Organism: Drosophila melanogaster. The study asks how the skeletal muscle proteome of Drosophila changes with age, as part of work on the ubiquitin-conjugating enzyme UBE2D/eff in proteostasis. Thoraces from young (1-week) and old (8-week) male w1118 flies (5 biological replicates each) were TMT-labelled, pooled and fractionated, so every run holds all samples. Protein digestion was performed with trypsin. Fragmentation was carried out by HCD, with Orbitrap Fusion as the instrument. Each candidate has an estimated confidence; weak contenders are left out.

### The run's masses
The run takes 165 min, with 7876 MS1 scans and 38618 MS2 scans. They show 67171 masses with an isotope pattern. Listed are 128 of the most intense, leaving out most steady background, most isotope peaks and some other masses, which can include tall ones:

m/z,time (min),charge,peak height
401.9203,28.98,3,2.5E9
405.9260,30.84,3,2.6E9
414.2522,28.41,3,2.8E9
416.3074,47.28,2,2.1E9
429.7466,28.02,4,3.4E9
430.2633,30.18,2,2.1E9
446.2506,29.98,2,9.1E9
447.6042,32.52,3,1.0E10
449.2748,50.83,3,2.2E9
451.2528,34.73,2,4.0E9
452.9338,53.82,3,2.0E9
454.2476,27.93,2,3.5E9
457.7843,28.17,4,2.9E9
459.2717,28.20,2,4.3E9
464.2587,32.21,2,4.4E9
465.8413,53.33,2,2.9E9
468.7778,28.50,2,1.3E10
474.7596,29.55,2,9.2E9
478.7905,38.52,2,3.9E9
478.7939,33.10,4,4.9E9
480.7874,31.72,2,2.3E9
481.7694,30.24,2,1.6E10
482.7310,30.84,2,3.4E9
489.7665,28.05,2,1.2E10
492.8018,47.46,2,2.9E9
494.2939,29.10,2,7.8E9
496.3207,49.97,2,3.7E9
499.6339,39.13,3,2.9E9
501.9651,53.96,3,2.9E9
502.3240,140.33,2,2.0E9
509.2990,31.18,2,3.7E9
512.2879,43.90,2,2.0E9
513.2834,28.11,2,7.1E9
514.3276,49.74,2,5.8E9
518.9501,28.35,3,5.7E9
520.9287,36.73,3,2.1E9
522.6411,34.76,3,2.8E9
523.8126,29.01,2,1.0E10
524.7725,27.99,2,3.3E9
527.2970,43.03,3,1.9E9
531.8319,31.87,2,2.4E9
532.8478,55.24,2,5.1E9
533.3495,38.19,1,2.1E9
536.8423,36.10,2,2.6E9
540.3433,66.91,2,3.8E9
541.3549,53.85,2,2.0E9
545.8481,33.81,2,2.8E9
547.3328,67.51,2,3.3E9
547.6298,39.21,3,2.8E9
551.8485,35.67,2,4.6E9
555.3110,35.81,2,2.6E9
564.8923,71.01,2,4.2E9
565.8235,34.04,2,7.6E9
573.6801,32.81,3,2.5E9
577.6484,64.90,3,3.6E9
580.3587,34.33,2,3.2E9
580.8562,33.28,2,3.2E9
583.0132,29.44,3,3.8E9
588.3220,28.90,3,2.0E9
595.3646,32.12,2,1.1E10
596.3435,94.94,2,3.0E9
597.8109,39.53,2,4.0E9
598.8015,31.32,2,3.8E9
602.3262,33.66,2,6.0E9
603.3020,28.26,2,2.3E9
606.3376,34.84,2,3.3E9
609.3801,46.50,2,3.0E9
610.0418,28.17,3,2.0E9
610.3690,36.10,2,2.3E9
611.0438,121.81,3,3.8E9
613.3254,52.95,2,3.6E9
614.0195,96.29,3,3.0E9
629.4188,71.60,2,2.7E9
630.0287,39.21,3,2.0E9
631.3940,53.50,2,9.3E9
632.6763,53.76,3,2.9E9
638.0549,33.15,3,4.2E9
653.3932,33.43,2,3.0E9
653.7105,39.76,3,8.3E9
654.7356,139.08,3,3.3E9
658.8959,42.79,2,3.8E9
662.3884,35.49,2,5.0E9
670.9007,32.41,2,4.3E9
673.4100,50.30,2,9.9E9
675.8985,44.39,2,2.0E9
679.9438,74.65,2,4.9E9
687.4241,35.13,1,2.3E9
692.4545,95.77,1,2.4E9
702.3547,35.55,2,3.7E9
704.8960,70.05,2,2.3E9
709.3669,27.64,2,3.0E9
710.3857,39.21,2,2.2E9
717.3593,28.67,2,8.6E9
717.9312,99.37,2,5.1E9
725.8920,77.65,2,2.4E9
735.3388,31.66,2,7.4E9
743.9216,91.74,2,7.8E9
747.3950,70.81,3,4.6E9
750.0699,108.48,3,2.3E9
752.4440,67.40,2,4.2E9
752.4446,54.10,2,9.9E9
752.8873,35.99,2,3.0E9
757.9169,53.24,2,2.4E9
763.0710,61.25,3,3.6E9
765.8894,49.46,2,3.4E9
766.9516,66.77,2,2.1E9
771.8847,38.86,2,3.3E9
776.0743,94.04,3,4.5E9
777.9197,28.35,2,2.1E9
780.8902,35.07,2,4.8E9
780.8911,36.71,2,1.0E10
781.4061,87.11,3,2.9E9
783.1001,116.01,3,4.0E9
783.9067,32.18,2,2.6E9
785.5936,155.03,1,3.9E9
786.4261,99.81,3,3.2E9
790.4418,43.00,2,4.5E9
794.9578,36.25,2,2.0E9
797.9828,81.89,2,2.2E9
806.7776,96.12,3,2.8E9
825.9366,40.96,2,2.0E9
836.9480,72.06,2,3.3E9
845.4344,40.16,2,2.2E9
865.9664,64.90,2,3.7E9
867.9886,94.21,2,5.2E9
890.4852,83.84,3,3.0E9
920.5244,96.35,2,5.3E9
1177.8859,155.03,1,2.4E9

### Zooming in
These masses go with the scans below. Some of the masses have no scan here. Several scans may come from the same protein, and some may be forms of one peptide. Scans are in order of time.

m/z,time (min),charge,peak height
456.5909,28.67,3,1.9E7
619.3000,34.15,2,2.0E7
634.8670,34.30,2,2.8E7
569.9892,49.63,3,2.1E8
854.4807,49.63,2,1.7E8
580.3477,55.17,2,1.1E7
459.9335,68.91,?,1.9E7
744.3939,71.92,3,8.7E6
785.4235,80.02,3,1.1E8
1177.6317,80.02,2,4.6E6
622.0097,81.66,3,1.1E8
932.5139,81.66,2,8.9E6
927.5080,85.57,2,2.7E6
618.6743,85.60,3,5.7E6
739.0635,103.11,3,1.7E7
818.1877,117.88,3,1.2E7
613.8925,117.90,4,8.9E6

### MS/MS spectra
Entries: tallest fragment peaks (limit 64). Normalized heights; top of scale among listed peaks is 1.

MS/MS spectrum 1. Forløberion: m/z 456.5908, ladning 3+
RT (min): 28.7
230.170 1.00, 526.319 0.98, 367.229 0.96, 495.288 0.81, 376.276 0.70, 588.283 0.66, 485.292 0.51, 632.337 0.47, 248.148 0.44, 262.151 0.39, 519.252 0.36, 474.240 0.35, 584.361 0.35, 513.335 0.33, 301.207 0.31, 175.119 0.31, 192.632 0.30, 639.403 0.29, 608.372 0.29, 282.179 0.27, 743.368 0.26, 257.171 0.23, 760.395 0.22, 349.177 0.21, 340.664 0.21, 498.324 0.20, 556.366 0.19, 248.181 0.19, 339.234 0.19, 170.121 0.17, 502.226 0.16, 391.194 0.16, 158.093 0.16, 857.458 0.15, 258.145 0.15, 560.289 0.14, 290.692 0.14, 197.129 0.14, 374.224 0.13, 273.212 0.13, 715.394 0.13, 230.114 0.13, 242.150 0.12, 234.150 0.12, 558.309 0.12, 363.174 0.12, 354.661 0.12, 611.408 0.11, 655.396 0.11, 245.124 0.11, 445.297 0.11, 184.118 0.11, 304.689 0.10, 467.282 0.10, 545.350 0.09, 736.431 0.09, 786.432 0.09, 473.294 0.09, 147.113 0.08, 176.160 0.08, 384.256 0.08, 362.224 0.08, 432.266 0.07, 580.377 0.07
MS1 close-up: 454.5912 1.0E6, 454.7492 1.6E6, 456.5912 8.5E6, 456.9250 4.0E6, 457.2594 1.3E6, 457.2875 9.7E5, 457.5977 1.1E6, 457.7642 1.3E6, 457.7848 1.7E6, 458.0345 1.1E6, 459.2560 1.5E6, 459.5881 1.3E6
Fragment ions:
158.093,y1-NH3+
175.119,y1+
184.118,b1++
230.170,whole tag
245.124,y2-NH3+
248.148,b2++
262.151,y2+
304.689,b3++
339.234,a1+
367.229,b1+
391.194,y3+
495.288,b2+
502.226,y4-NH3+
519.252,y4+
580.377,a3+
608.372,b3+
632.337,y5+
736.431,b4+
743.368,y6-NH3+
760.395,y6+
Peptide candidates:
* (tmt)-HQLQLQESR	99%
From: Protein lava lamp (lva, Q8MSS1)

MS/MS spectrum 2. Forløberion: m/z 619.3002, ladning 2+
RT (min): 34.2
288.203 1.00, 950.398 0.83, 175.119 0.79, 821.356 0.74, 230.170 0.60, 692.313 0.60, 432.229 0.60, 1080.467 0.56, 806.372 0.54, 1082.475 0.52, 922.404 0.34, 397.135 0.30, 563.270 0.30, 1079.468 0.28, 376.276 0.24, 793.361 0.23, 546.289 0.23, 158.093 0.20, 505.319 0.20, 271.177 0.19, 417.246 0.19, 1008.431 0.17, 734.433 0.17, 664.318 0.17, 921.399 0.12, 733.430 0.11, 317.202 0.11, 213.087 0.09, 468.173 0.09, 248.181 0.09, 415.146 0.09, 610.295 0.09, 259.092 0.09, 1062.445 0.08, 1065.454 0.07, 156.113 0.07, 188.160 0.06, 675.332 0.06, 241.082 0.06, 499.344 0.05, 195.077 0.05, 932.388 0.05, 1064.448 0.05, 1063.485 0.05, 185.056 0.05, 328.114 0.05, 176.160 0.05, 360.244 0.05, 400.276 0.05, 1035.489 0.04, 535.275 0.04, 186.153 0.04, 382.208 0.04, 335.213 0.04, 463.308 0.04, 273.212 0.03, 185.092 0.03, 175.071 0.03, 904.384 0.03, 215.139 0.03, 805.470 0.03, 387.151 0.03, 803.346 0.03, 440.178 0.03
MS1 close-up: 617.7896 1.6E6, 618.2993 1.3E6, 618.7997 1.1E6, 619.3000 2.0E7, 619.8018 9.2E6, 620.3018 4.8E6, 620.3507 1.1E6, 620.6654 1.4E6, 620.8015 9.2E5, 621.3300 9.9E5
Fragment ions:
158.093,y1-NH3+
175.119,y1+
230.170,whole tag
241.082,int EE-H2O
259.092,int EE
271.177,y2-NH3+
288.203,y2+
317.202,b1+
417.246,y3+
432.229,b2+
535.275,a3+
546.289,y4+
563.270,b3+
610.295,prec-H2O++
664.318,a4+
675.332,y5+
692.313,b4+
793.361,a5+
803.346,b5-H2O+
806.372,y6+
821.356,b5+
921.399,y7+
922.404,a6+
932.388,b6-H2O+
950.398,b6+
1035.489,a7+
1063.485,b7+
Peptide candidates:
* (tmt)-SDMEEELR	99%
From: Protein lava lamp (lva, Q8MSS1)

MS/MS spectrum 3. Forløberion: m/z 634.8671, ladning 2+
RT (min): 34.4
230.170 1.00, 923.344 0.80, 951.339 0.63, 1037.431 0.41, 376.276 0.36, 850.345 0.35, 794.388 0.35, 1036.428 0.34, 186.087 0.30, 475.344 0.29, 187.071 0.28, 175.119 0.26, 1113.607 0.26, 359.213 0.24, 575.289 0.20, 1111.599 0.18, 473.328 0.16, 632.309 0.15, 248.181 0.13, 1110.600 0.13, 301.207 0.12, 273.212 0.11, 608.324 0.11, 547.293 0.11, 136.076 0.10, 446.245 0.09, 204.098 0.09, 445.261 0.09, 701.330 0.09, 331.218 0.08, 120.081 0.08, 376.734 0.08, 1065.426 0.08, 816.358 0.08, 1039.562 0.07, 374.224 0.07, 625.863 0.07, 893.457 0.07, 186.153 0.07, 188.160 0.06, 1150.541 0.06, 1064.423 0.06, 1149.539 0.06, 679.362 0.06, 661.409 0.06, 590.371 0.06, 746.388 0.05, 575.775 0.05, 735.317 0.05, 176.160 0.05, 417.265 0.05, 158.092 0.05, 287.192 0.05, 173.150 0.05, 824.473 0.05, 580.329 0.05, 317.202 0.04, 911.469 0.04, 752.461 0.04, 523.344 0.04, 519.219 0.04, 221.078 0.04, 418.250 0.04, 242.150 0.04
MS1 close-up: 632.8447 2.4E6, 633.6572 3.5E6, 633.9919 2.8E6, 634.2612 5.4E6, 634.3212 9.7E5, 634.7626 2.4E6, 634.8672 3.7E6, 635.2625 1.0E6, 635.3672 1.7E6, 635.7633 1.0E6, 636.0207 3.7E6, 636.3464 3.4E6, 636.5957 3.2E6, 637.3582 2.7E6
Fragment ions:
120.081,imm(F)
230.170,whole tag
317.202,b1+
376.276,y1+
418.250,b2+
523.344,y2+
547.293,b3+
625.863,prec-H2O++
746.388,b5+
893.457,b6+
Peptide candidates:
* (tmt)-STEAQFK(tmt)	90%
From: protein-tyrosine-phosphatase (CG18479, Q0KI81)

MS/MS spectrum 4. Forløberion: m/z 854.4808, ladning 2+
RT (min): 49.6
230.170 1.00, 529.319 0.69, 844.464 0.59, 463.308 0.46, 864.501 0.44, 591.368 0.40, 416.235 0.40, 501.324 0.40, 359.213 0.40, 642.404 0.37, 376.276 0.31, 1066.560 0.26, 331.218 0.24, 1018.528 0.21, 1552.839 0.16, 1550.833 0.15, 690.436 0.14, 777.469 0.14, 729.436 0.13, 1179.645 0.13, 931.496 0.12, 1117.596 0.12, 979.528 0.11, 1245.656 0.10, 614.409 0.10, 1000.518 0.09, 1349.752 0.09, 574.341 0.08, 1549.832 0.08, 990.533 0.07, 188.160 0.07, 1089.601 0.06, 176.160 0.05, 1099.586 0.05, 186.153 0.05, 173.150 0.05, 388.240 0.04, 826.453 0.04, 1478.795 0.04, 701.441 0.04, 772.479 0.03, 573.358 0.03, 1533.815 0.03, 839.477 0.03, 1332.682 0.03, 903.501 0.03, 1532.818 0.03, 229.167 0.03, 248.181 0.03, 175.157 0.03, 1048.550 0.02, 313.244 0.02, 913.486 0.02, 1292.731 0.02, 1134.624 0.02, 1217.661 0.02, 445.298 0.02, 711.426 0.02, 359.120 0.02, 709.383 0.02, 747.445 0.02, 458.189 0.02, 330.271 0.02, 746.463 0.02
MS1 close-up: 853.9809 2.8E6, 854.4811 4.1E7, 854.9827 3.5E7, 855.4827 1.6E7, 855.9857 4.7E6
Fragment ions:
230.170,whole tag
331.218,a1+
359.213,b1+
376.276,y1+
388.240,a2+
416.235,b2+
445.298,y2-H2O+
463.308,y2+
501.324,a3+
529.319,b3+
573.358,y3-H2O+
574.341,y3-NH3+
591.368,y3+
614.409,a4+
642.404,b4+
690.436,y4+
701.441,a5+
711.426,b5-H2O+
729.436,b5+
777.469,y5+
826.453,b6-H2O+
844.464,b6+
864.501,y6+
903.501,a7+
913.486,b7-H2O+
931.496,b7+
979.528,y7+
990.533,a8+
1000.518,b8-H2O+
1018.528,b8+
1048.550,y8-H2O+
1066.560,y8+
1089.601,a9+
1099.586,b9-H2O+
1117.596,b9+
1179.645,y9+
1217.661,a10+
1245.656,b10+
1292.731,y10+
1332.682,b11+
1349.752,y11+
Peptide candidates:
* (tmt)-EGLLSDSSVQSK(tmt)	99%
From: Uncharacterized protein, isoform H (CG17926, M9NFP8)

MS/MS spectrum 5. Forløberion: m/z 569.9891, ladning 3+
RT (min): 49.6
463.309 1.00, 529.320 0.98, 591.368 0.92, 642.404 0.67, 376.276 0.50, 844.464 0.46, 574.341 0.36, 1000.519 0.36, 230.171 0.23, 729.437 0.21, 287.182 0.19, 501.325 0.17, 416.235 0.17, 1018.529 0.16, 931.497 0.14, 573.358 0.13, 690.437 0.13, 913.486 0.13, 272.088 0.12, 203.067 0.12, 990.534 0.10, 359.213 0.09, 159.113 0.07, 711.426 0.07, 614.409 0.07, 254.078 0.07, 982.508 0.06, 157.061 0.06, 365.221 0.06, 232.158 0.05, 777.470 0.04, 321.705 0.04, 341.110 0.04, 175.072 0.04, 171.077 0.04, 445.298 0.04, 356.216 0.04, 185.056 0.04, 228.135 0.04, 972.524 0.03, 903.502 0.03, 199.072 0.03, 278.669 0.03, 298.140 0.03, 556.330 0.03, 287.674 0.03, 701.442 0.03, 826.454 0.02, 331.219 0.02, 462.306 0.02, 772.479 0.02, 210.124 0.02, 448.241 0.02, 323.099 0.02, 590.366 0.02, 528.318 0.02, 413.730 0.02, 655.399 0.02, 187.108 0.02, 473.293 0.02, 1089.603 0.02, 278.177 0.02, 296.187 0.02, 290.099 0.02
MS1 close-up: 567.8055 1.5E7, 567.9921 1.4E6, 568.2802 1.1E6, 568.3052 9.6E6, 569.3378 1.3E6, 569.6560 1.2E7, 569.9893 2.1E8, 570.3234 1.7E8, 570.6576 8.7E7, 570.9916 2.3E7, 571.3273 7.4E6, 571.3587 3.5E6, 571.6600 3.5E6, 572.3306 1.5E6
The same neutral mass as scan 4, in a different charge state and at about the same time. Shared peaks include that scan's b6+, b7+, b8+, y1+, y2+, y3+, y4+ and y5+.
Fragment ions:
157.061,int SS-H2O
159.113,int SV-CO
175.072,int SS
185.056,int SD-H2O
187.108,int SV
203.067,int SD
228.135,int VQ
230.171,whole tag
232.158,y2++
272.088,int SDS-H2O
287.182,y3-H2O++
287.674,y3-NH3++
290.099,int SDS
296.187,y3++
331.219,a1+
359.213,b1+
376.276,y1+
416.235,b2+
445.298,y2-H2O+
463.309,y2+
501.325,a3+
529.320,b3+
573.358,y3-H2O+
574.341,y3-NH3+
591.368,y3+
614.409,a4+
642.404,b4+
690.437,y4+
701.442,a5+
711.426,b5-H2O+
729.437,b5+
777.470,y5+
826.454,b6-H2O+
844.464,b6+
903.502,a7+
913.486,b7-H2O+
931.497,b7+
990.534,a8+
1000.519,b8-H2O+
1018.529,b8+
Peptide candidates:
* (tmt)-EGLLSDSSVQSK(tmt)	99%
From: Uncharacterized protein, isoform H (CG17926, M9NFP8)

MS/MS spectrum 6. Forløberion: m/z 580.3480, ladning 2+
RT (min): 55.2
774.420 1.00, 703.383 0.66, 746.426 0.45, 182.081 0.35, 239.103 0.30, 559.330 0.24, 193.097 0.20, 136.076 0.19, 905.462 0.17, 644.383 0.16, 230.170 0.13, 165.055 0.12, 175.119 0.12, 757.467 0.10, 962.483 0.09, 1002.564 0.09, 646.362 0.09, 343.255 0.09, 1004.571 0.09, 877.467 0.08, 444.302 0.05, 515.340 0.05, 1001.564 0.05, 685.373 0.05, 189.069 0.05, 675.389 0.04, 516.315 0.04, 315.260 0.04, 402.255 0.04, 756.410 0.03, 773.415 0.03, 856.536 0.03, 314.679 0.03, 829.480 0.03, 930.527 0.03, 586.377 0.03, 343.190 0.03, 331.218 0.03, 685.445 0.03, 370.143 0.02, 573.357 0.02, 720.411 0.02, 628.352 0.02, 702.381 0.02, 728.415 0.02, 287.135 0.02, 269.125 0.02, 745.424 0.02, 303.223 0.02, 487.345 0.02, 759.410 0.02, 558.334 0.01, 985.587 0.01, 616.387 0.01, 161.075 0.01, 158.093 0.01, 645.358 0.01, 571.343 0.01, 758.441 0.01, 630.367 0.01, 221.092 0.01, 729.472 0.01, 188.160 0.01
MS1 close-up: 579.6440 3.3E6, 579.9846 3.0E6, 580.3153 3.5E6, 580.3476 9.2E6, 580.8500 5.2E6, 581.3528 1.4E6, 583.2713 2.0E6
Fragment ions:
158.093,y1-NH3+
175.119,y1+
230.170,whole tag
287.135,y2-NH3+
303.223,a1+
331.218,b1+
402.255,b2+
487.345,a3+
515.340,b3+
516.315,y4+
571.343,prec-H2O++
616.387,a4+
644.383,b4+
645.358,y5+
729.472,a5+
757.467,b5+
758.441,y6+
829.480,y7+
856.536,b6+
985.587,b7+
Peptide candidates:
* (tmt)-TALELVER	90%
From: Zinc finger protein swm (swm, Q9VIV2)

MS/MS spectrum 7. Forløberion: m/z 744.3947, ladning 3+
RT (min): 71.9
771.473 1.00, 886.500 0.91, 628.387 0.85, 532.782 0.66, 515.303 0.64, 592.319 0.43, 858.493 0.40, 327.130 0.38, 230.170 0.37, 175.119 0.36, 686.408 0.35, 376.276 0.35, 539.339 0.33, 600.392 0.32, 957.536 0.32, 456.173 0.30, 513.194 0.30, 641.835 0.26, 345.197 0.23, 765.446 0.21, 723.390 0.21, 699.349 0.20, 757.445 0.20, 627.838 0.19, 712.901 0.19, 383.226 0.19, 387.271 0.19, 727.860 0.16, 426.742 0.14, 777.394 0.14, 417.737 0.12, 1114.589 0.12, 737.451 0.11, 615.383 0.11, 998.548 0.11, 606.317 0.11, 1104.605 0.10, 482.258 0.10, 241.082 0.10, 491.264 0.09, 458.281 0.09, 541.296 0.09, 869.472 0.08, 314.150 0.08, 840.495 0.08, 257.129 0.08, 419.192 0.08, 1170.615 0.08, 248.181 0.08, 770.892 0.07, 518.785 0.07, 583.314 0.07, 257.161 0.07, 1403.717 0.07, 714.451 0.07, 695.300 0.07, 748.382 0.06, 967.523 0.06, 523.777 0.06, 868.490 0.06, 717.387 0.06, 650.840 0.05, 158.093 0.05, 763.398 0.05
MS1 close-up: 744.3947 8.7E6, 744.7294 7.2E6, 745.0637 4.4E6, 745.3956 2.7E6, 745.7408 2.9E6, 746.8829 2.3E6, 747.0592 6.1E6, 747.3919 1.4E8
Fragment ions:
158.093,y1-NH3+
175.119,y1+
230.170,whole tag
257.161,y2-NH3+
345.197,b1+
383.226,b5++
387.271,y3+
417.737,b6-H2O++
426.742,b6++
458.281,b2+
482.258,b7-H2O++
491.264,b7++
515.303,b3+
600.392,a4+
615.383,y5+
628.387,b4+
714.451,y6+
737.451,a5+
765.446,b5+
771.473,y7+
868.490,y8-NH3+
Peptide candidates:
* (tmt)-DLGIHSEM(ox)FANGVVELVR	99%
From: GM14349p (anon-WO0153538.36, Q9VAC1)

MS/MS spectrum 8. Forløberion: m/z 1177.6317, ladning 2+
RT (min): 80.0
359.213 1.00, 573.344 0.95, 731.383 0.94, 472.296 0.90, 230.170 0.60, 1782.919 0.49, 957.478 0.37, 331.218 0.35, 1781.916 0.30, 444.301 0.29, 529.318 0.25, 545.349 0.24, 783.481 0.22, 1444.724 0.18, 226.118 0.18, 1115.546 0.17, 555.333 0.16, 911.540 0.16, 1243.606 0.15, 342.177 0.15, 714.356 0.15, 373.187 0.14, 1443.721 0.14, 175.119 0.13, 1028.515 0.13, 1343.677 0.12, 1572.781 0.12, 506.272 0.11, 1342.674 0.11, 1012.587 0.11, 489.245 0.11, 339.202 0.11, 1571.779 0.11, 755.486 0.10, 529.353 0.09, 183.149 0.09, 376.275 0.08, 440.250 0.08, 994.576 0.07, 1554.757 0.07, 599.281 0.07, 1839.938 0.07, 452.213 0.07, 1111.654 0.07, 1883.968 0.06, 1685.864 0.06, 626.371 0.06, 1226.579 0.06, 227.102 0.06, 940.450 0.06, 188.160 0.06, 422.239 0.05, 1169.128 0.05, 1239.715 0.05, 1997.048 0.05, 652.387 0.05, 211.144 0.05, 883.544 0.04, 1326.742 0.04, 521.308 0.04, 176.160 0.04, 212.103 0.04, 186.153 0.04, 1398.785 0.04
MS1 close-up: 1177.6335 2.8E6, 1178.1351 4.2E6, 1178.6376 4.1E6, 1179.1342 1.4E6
Fragment ions:
175.119,y1+
183.149,int PI-CO
211.144,int PI
226.118,int PQ
227.102,int PE
230.170,whole tag
331.218,a1+
339.202,int PIQ
342.177,y3-NH3+
359.213,b1+
373.187,int PQF
440.250,int TPIQ
444.301,a2+
452.213,int PEPQ
472.296,b2+
489.245,y4-NH3+
506.272,y4+
545.349,a3+
555.333,b3-H2O+
573.344,b3+
599.281,int PEPQF
652.387,b4-H2O+
714.356,y6-NH3+
731.383,y6+
755.486,a5+
783.481,b5+
883.544,a6+
911.540,b6+
940.450,y8-NH3+
957.478,y8+
994.576,b7-H2O+
1012.587,b7+
1028.515,y9+
1111.654,b8+
1115.546,y10+
1226.579,y11-NH3+
1239.715,b9+
1243.606,y11+
1326.742,b10+
1342.674,y12+
1343.677,y12+ iso1
1443.721,y13+
1444.724,y13+ iso1
1554.757,y14-NH3+
1571.779,y14+
1572.781,y14+ iso1
1781.916,y16+
1782.919,y16+ iso1
Peptide candidates:
* (tmt)-ELTPIQTVQSAPEPQFPSR	99%
From: Uncharacterized protein, isoform H (CG17926, M9NFP8)

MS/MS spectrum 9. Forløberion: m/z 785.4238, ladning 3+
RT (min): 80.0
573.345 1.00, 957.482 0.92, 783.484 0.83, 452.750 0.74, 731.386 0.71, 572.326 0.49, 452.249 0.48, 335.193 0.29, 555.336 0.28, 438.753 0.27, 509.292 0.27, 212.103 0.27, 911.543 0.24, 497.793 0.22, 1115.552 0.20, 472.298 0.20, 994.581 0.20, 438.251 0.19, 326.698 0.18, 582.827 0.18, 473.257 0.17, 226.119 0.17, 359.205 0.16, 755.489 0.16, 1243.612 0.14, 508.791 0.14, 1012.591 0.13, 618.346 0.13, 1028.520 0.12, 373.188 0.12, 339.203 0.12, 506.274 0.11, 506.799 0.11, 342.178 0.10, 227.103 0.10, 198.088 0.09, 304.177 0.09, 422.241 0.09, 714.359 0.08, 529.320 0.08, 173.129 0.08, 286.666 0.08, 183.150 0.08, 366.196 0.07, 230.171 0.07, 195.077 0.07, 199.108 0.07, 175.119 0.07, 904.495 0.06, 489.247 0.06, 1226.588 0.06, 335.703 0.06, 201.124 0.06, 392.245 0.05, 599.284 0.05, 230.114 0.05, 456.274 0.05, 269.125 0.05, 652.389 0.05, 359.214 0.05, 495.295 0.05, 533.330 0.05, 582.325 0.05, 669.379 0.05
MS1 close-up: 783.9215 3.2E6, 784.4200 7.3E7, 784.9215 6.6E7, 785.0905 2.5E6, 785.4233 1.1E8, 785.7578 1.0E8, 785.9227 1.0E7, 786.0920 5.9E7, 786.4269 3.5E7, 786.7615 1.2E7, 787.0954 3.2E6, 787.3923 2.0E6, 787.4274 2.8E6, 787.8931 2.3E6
Same neutral mass as scan 8, at another charge and at about the same time. The peaks in common include that scan's b7+, y1+, y4+, y6+, y8+, y9+, y10+ and y11+.
Fragment ions:
173.129,int TV-CO
175.119,y1+
199.108,int TP
201.124,int TV
212.103,int QT-H2O
226.119,int PQ
227.103,int PE
230.114,int QT
230.171,whole tag
339.203,int PIQ
342.178,y3-NH3+
359.205,y3+
359.214,b1+
366.196,y6++
373.188,int PQF
472.298,b2+
489.247,y4-NH3+
506.274,y4+
555.336,b3-H2O+
573.345,b3+
599.284,int PEPQF
652.389,b4-H2O+
714.359,y6-NH3+
731.386,y6+
755.489,a5+
783.484,b5+
911.543,b6+
957.482,y8+
994.581,b7-H2O+
1012.591,b7+
1028.520,y9+
1115.552,y10+
1226.588,y11-NH3+
1243.612,y11+
Peptide candidates:
* (tmt)-ELTPIQTVQSAPEPQFPSR	99%
From: Uncharacterized protein, isoform H (CG17926, M9NFP8)

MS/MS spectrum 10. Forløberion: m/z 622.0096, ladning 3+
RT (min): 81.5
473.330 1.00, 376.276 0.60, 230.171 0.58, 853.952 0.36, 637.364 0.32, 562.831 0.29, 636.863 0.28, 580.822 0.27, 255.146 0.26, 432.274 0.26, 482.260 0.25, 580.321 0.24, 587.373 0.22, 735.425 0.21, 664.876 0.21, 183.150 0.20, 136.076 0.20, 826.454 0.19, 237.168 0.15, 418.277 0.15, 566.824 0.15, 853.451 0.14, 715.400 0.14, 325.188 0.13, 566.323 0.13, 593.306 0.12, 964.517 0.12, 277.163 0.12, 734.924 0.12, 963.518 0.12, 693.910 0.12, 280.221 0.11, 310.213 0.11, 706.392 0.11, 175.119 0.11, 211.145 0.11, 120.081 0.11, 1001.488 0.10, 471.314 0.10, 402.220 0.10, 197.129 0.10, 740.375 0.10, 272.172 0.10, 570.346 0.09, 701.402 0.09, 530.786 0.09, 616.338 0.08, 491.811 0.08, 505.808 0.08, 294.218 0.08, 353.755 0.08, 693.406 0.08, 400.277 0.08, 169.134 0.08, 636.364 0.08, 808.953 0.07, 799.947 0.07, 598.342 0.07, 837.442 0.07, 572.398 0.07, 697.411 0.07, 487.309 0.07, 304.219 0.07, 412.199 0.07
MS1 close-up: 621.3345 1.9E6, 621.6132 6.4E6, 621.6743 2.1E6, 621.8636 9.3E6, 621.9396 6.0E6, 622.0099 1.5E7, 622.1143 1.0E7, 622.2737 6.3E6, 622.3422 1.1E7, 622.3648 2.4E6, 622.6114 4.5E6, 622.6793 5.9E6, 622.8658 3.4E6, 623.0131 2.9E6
Fragment ions:
120.081,imm(F)
136.076,imm(Y)
175.119,y1+
230.171,whole tag
255.146,y2-NH3+
272.172,y2+
294.218,b1++
432.274,b3++
505.808,b4++
562.831,b5++
593.306,y5+
616.338,prec-NH3+++
636.364,b6++
664.876,b7++
706.392,b8-H2O++
715.400,b8++
740.375,y6+
1001.488,y8+
Peptide candidates:
* (tmt)-K(tmt)FEFNFGTYPR	99%
From: Uncharacterized protein, isoform H (CG17926, M9NFP8)

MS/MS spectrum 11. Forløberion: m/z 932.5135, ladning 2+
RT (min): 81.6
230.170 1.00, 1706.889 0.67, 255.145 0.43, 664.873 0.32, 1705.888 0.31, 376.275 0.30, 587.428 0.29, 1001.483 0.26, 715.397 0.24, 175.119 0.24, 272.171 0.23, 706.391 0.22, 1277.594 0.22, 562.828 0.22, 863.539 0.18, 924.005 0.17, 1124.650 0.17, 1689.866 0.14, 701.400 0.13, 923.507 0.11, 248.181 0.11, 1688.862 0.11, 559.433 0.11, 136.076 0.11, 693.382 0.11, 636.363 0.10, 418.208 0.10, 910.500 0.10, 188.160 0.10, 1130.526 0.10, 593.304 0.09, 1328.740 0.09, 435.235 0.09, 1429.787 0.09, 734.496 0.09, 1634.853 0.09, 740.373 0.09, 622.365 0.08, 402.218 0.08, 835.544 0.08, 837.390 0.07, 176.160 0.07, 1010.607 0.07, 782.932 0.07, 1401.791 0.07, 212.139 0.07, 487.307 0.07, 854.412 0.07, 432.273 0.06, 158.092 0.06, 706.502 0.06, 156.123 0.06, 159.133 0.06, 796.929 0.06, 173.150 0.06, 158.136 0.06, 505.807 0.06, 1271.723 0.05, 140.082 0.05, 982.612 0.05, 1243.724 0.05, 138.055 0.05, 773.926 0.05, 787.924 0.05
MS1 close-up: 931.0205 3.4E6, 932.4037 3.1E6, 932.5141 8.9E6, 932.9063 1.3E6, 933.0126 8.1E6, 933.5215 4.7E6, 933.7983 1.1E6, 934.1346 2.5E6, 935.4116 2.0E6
Same neutral mass as scan 10, at another charge and at about the same time. The peaks in common include scan 10's b6++, b7++, b8++, y1+, y2+, y5+, y6+ and y8+.
Fragment ions:
136.076,imm(Y)
158.092,y1-NH3+
175.119,y1+
230.170,whole tag
255.145,y2-NH3+
272.171,y2+
418.208,y3-NH3+
435.235,y3+
559.433,a1+
562.828,b5++
587.428,b1+
593.304,y5+
636.363,b6++
664.873,b7++
706.391,b8-H2O++
706.502,a2+
715.397,b8++
734.496,b2+
740.373,y6+
787.924,b9-H2O++
796.929,b9++
835.544,a3+
837.390,y7-NH3+
854.412,y7+
863.539,b3+
923.507,prec-H2O++
924.005,prec-NH3++
982.612,a4+
1001.483,y8+
1010.607,b4+
1124.650,b5+
1130.526,y9+
1243.724,a6+
1271.723,b6+
1277.594,y10+
1328.740,b7+
1401.791,a8+
1429.787,b8+
Peptide candidates:
* (tmt)-K(tmt)FEFNFGTYPR	99%
From: Uncharacterized protein, isoform H (CG17926, M9NFP8)

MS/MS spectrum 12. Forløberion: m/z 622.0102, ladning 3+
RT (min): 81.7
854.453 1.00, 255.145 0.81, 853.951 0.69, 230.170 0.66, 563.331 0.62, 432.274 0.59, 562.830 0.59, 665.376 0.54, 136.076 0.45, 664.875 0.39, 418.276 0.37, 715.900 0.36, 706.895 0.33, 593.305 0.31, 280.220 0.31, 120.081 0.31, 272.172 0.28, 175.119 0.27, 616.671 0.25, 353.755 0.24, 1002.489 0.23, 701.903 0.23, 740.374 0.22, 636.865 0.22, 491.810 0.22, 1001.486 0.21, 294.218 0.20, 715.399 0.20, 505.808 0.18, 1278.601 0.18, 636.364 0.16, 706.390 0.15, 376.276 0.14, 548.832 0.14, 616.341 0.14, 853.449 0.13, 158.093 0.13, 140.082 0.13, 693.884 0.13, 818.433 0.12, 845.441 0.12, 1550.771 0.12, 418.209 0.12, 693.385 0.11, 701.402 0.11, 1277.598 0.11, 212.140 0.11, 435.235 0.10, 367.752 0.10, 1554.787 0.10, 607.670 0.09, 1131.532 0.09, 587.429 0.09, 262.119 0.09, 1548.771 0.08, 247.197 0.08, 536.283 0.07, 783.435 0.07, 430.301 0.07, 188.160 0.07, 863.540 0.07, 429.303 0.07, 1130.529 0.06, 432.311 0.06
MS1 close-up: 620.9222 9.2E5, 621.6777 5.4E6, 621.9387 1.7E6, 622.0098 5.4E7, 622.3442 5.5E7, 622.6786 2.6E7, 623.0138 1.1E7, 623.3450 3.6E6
The same precursor as scan 10 and at about the same time. Recurring here: that scan's b6++, b7++, b8++, y1+, y2+, y5+, y6+ and y8+.
Fragment ions:
120.081,imm(F)
136.076,imm(Y)
158.093,y1-NH3+
175.119,y1+
230.170,whole tag
255.145,y2-NH3+
262.119,int FN
272.172,y2+
294.218,b1++
367.752,b2++
418.209,y3-NH3+
432.274,b3++
435.235,y3+
505.808,b4++
536.283,y4+
562.830,b5++
563.331,b5++ iso1
587.429,b1+
593.305,y5+
616.341,prec-NH3+++
616.671,prec-NH3+++ iso1
636.364,b6++
636.865,b6++ iso1
664.875,b7++
665.376,b7++ iso1
706.390,b8-H2O++
715.399,b8++
740.374,y6+
863.540,b3+
1001.486,y8+
1002.489,y8+ iso1
1130.529,y9+
1131.532,y9+ iso1
1277.598,y10+
Peptide candidates:
* (tmt)-K(tmt)FEFNFGTYPR	99%
From: Uncharacterized protein, isoform H (CG17926, M9NFP8)

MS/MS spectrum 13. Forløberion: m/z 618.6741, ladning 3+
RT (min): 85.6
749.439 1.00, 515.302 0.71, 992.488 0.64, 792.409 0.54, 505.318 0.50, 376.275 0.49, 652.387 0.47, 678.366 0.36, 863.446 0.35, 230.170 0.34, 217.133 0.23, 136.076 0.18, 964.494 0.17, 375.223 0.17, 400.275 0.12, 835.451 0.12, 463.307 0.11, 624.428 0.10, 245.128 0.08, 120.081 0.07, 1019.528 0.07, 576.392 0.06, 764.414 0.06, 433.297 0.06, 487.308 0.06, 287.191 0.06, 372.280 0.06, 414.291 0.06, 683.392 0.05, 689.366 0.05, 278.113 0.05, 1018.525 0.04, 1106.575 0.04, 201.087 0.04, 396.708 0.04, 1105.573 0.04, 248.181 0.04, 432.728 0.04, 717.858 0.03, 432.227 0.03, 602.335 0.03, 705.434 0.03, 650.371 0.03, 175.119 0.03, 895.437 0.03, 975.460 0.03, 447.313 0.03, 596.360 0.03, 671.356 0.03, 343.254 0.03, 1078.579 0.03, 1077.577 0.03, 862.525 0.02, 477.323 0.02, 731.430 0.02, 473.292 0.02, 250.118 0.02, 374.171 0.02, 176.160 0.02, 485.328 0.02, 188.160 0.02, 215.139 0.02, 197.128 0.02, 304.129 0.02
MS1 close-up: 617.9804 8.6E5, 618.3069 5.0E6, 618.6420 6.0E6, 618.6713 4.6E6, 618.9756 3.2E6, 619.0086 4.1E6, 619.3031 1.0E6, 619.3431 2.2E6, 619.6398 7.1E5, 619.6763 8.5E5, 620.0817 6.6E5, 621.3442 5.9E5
Fragment ions:
120.081,imm(F)
136.076,imm(Y)
201.087,int AE
217.133,int PF-CO
230.170,whole tag
245.128,int PF
250.118,int YN-CO
278.113,int YN
287.191,b1+
372.280,a2+
374.171,int PFE
375.223,y4++
376.275,y1+
400.275,b2+
487.308,a3+
505.318,y2+
515.302,b3+
650.371,a4+
652.387,y3+
678.366,b4+
731.430,y4-H2O+
749.439,y4+
764.414,a5+
792.409,b5+
835.451,a6+
862.525,y5+
863.446,b6+
964.494,a7+
975.460,b7-NH3+
992.488,b7+
1077.577,a8+
1078.579,a8+ iso1
1105.573,b8+
1106.575,b8+ iso1
Peptide candidates:
* (tmt)-GIDYNAEIPFEK(tmt)	99%
From: Cell division cycle 5, isoform A (Cdc5, Q9W0R0)

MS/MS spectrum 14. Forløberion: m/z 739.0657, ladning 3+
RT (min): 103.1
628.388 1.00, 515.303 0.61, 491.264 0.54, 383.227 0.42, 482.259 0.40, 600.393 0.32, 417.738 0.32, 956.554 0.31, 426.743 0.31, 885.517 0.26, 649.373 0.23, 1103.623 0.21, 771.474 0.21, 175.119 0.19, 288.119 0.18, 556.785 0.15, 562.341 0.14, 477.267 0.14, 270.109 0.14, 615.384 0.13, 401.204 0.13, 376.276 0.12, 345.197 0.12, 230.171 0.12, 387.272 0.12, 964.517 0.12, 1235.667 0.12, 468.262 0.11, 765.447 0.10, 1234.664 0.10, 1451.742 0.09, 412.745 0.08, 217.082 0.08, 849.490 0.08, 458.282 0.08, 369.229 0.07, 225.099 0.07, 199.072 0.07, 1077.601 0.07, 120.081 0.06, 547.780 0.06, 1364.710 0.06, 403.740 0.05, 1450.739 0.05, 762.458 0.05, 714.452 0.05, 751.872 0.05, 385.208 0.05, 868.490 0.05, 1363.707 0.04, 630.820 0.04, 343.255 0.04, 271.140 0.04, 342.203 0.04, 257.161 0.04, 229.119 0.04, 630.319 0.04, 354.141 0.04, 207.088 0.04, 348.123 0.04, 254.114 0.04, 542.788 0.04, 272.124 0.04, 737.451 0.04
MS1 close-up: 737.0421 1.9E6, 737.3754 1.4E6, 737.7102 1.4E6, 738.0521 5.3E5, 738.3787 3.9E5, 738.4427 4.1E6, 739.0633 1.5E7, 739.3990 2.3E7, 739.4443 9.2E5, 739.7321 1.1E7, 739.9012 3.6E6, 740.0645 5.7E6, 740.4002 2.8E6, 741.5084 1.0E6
Relative to scan 7, the neutral mass is about 15.99 Da lighter. Shared peaks include that scan's b5++, b6++, b7++, y1+, y3+, y5+, y6+ and y7+.
Fragment ions:
120.081,imm(F)
175.119,y1+
199.072,int SE-H2O
207.088,int HS-H2O
217.082,int SE
225.099,int HS
229.119,int VE
230.171,whole tag
257.161,y2-NH3+
271.140,int NGV
342.203,int VEL
345.197,b1+
348.123,int SEM
354.141,int HSE
383.227,b5++
385.208,int GVVE
387.272,y3+
417.738,b6-H2O++
426.743,b6++
458.282,b2+
482.259,b7-H2O++
491.264,b7++
515.303,b3+
547.780,b8-H2O++
556.785,b8++
600.393,a4+
615.384,y5+
628.388,b4+
630.319,b9++
630.820,b9++ iso1
714.452,y6+
737.451,a5+
765.447,b5+
771.474,y7+
868.490,y8-NH3+
885.517,y8+
956.554,y9+
1103.623,y10+
1234.664,y11+
1235.667,y11+ iso1
1363.707,y12+
1364.710,y12+ iso1
1450.739,y13+
1451.742,y13+ iso1
Peptide candidates:
* (tmt)-DLGIHSEMFANGVVELVR	99%
From: GM14349p (anon-WO0153538.36, Q9VAC1)

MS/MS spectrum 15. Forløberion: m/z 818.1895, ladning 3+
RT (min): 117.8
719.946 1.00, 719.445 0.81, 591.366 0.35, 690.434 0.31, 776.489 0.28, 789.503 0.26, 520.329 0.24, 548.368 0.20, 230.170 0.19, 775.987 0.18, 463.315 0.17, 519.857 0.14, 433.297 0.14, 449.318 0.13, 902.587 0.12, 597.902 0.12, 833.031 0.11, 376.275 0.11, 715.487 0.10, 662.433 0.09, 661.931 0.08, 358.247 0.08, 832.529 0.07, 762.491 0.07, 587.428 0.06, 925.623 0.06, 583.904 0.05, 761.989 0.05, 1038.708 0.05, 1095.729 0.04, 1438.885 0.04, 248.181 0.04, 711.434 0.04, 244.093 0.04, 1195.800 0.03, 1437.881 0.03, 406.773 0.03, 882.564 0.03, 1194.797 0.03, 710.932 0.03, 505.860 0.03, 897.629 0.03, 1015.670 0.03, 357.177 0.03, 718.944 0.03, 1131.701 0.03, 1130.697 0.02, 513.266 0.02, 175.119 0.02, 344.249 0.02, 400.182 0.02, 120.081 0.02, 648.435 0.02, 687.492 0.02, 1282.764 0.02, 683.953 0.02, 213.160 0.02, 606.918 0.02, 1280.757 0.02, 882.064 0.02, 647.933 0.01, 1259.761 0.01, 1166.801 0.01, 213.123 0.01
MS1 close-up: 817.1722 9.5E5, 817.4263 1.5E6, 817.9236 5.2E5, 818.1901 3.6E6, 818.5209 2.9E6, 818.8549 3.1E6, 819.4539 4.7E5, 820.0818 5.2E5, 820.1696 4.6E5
Fragment ions:
213.160,int IV
230.170,whole tag
244.093,int QD
357.177,int QDI
358.247,b2++
376.275,y1+
400.182,int GVQD
406.773,b3++
433.297,y2+
463.315,b4++
519.857,b5++
520.329,y3+
548.368,b6++
587.428,b1+
591.366,y4+
597.902,b7++
661.931,b8++
662.433,b8++ iso1
687.492,a2+
690.434,y5+
710.932,b9-NH3++
711.434,b9-NH3++ iso1
715.487,b2+
719.445,b9++
719.946,b9++ iso1
775.987,b10++
776.489,b10++ iso1
789.503,y6+
832.529,b11++
833.031,b11++ iso1
882.064,b12++
897.629,a4+
902.587,y7+
925.623,b4+
1015.670,y8+
1038.708,b5+
1095.729,b6+
1130.697,y9+
1131.701,y9+ iso1
1166.801,a7+
1194.797,b7+
1195.800,b7+ iso1
1437.881,b9+
1438.885,b9+ iso1
Peptide candidates:
* (tmt)-K(tmt)QPIIGVQDIIVVASGK(tmt)	99%
From: Iron-sulfur cluster transfer protein Nubpl (Nubpl, Q9V9M8)

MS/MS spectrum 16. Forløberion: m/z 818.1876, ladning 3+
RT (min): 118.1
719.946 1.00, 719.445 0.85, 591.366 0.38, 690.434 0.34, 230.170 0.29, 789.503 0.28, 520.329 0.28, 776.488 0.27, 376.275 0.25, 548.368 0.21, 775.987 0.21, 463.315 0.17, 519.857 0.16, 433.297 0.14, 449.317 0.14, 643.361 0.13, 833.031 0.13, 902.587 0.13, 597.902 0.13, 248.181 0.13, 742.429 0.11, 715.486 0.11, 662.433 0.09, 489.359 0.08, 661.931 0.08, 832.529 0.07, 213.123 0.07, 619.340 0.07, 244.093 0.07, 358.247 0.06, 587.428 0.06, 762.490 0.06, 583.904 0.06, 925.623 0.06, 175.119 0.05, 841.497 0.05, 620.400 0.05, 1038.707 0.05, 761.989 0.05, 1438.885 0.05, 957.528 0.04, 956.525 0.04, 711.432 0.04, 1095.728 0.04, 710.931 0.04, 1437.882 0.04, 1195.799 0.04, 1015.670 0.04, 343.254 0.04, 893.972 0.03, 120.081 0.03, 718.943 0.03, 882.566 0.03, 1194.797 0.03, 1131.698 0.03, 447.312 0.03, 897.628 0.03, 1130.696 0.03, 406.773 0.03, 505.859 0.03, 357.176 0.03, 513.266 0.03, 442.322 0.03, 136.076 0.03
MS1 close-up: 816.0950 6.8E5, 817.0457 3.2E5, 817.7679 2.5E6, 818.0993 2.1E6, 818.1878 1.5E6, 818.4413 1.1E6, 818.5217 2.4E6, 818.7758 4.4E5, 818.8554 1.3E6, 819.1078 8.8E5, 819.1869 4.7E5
The same precursor as scan 15 and at about the same time. Recurring here: scan 15's y2+, y3+, y4+, y5+, y6+, y7+, y8+ and y9+.
Fragment ions:
230.170,whole tag
244.093,int QD
357.176,int QDI
358.247,b2++
376.275,y1+
406.773,b3++
433.297,y2+
463.315,b4++
519.857,b5++
520.329,y3+
548.368,b6++
587.428,b1+
591.366,y4+
597.902,b7++
661.931,b8++
662.433,b8++ iso1
690.434,y5+
710.931,b9-NH3++
711.432,b9-NH3++ iso1
715.486,b2+
719.445,b9++
719.946,b9++ iso1
775.987,b10++
776.488,b10++ iso1
789.503,y6+
832.529,b11++
833.031,b11++ iso1
897.628,a4+
902.587,y7+
925.623,b4+
1015.670,y8+
1038.707,b5+
1095.728,b6+
1130.696,y9+
1131.698,y9+ iso1
1194.797,b7+
1195.799,b7+ iso1
1437.882,b9+
1438.885,b9+ iso1
Peptide candidates:
* (tmt)-K(tmt)QPIIGVQDIIVVASGK(tmt)	99%
From: Iron-sulfur cluster transfer protein Nubpl (Nubpl, Q9V9M8)

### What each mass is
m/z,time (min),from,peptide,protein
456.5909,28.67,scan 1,(tmt)-HQLQLQESR,lva
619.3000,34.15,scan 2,(tmt)-SDMEEELR,lva
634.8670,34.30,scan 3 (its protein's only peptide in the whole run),(tmt)-STEAQFK(tmt),protein-tyrosine-phosphatase (Q0KI81) (rests on one peptide)
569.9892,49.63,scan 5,(tmt)-EGLLSDSSVQSK(tmt),"Uncharacterized protein, isoform H (M9NFP8)"
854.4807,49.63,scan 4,(tmt)-EGLLSDSSVQSK(tmt),"Uncharacterized protein, isoform H (M9NFP8)"
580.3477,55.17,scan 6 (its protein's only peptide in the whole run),(tmt)-TALELVER,swm (rests on one peptide)
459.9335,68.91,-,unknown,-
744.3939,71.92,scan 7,(tmt)-DLGIHSEM(ox)FANGVVELVR,GM14349p (Q9VAC1)
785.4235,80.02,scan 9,(tmt)-ELTPIQTVQSAPEPQFPSR,"Uncharacterized protein, isoform H (M9NFP8)"
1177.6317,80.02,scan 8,(tmt)-ELTPIQTVQSAPEPQFPSR,"Uncharacterized protein, isoform H (M9NFP8)"
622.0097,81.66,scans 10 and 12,(tmt)-K(tmt)FEFNFGTYPR,"Uncharacterized protein, isoform H (M9NFP8)"
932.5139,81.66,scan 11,(tmt)-K(tmt)FEFNFGTYPR,"Uncharacterized protein, isoform H (M9NFP8)"
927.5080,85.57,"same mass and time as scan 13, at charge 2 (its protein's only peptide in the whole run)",(tmt)-GIDYNAEIPFEK(tmt),Cdc5 (rests on one peptide)
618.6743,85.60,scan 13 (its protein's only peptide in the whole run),(tmt)-GIDYNAEIPFEK(tmt),Cdc5 (rests on one peptide)
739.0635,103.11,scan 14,(tmt)-DLGIHSEMFANGVVELVR,GM14349p (Q9VAC1)
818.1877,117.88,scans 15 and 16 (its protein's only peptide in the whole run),(tmt)-K(tmt)QPIIGVQDIIVVASGK(tmt),Nubpl (rests on one peptide)
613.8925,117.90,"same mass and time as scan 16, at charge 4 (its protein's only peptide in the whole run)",(tmt)-K(tmt)QPIIGVQDIIVVASGK(tmt),Nubpl (rests on one peptide)

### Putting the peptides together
- Scans 1 and 2: 2 peptides of Protein lava lamp (lva, Q8MSS1). These scans cover residues 2014-2022 and 2382-2389 of its 2779 residues.
- Scans 4, 5, 8, 9, 10, 11 and 12: 3 peptides of Uncharacterized protein, isoform H (CG17926, M9NFP8). These scans cover residues 1101-1111, 1954-1965 and 2216-2234 of its 2540 residues.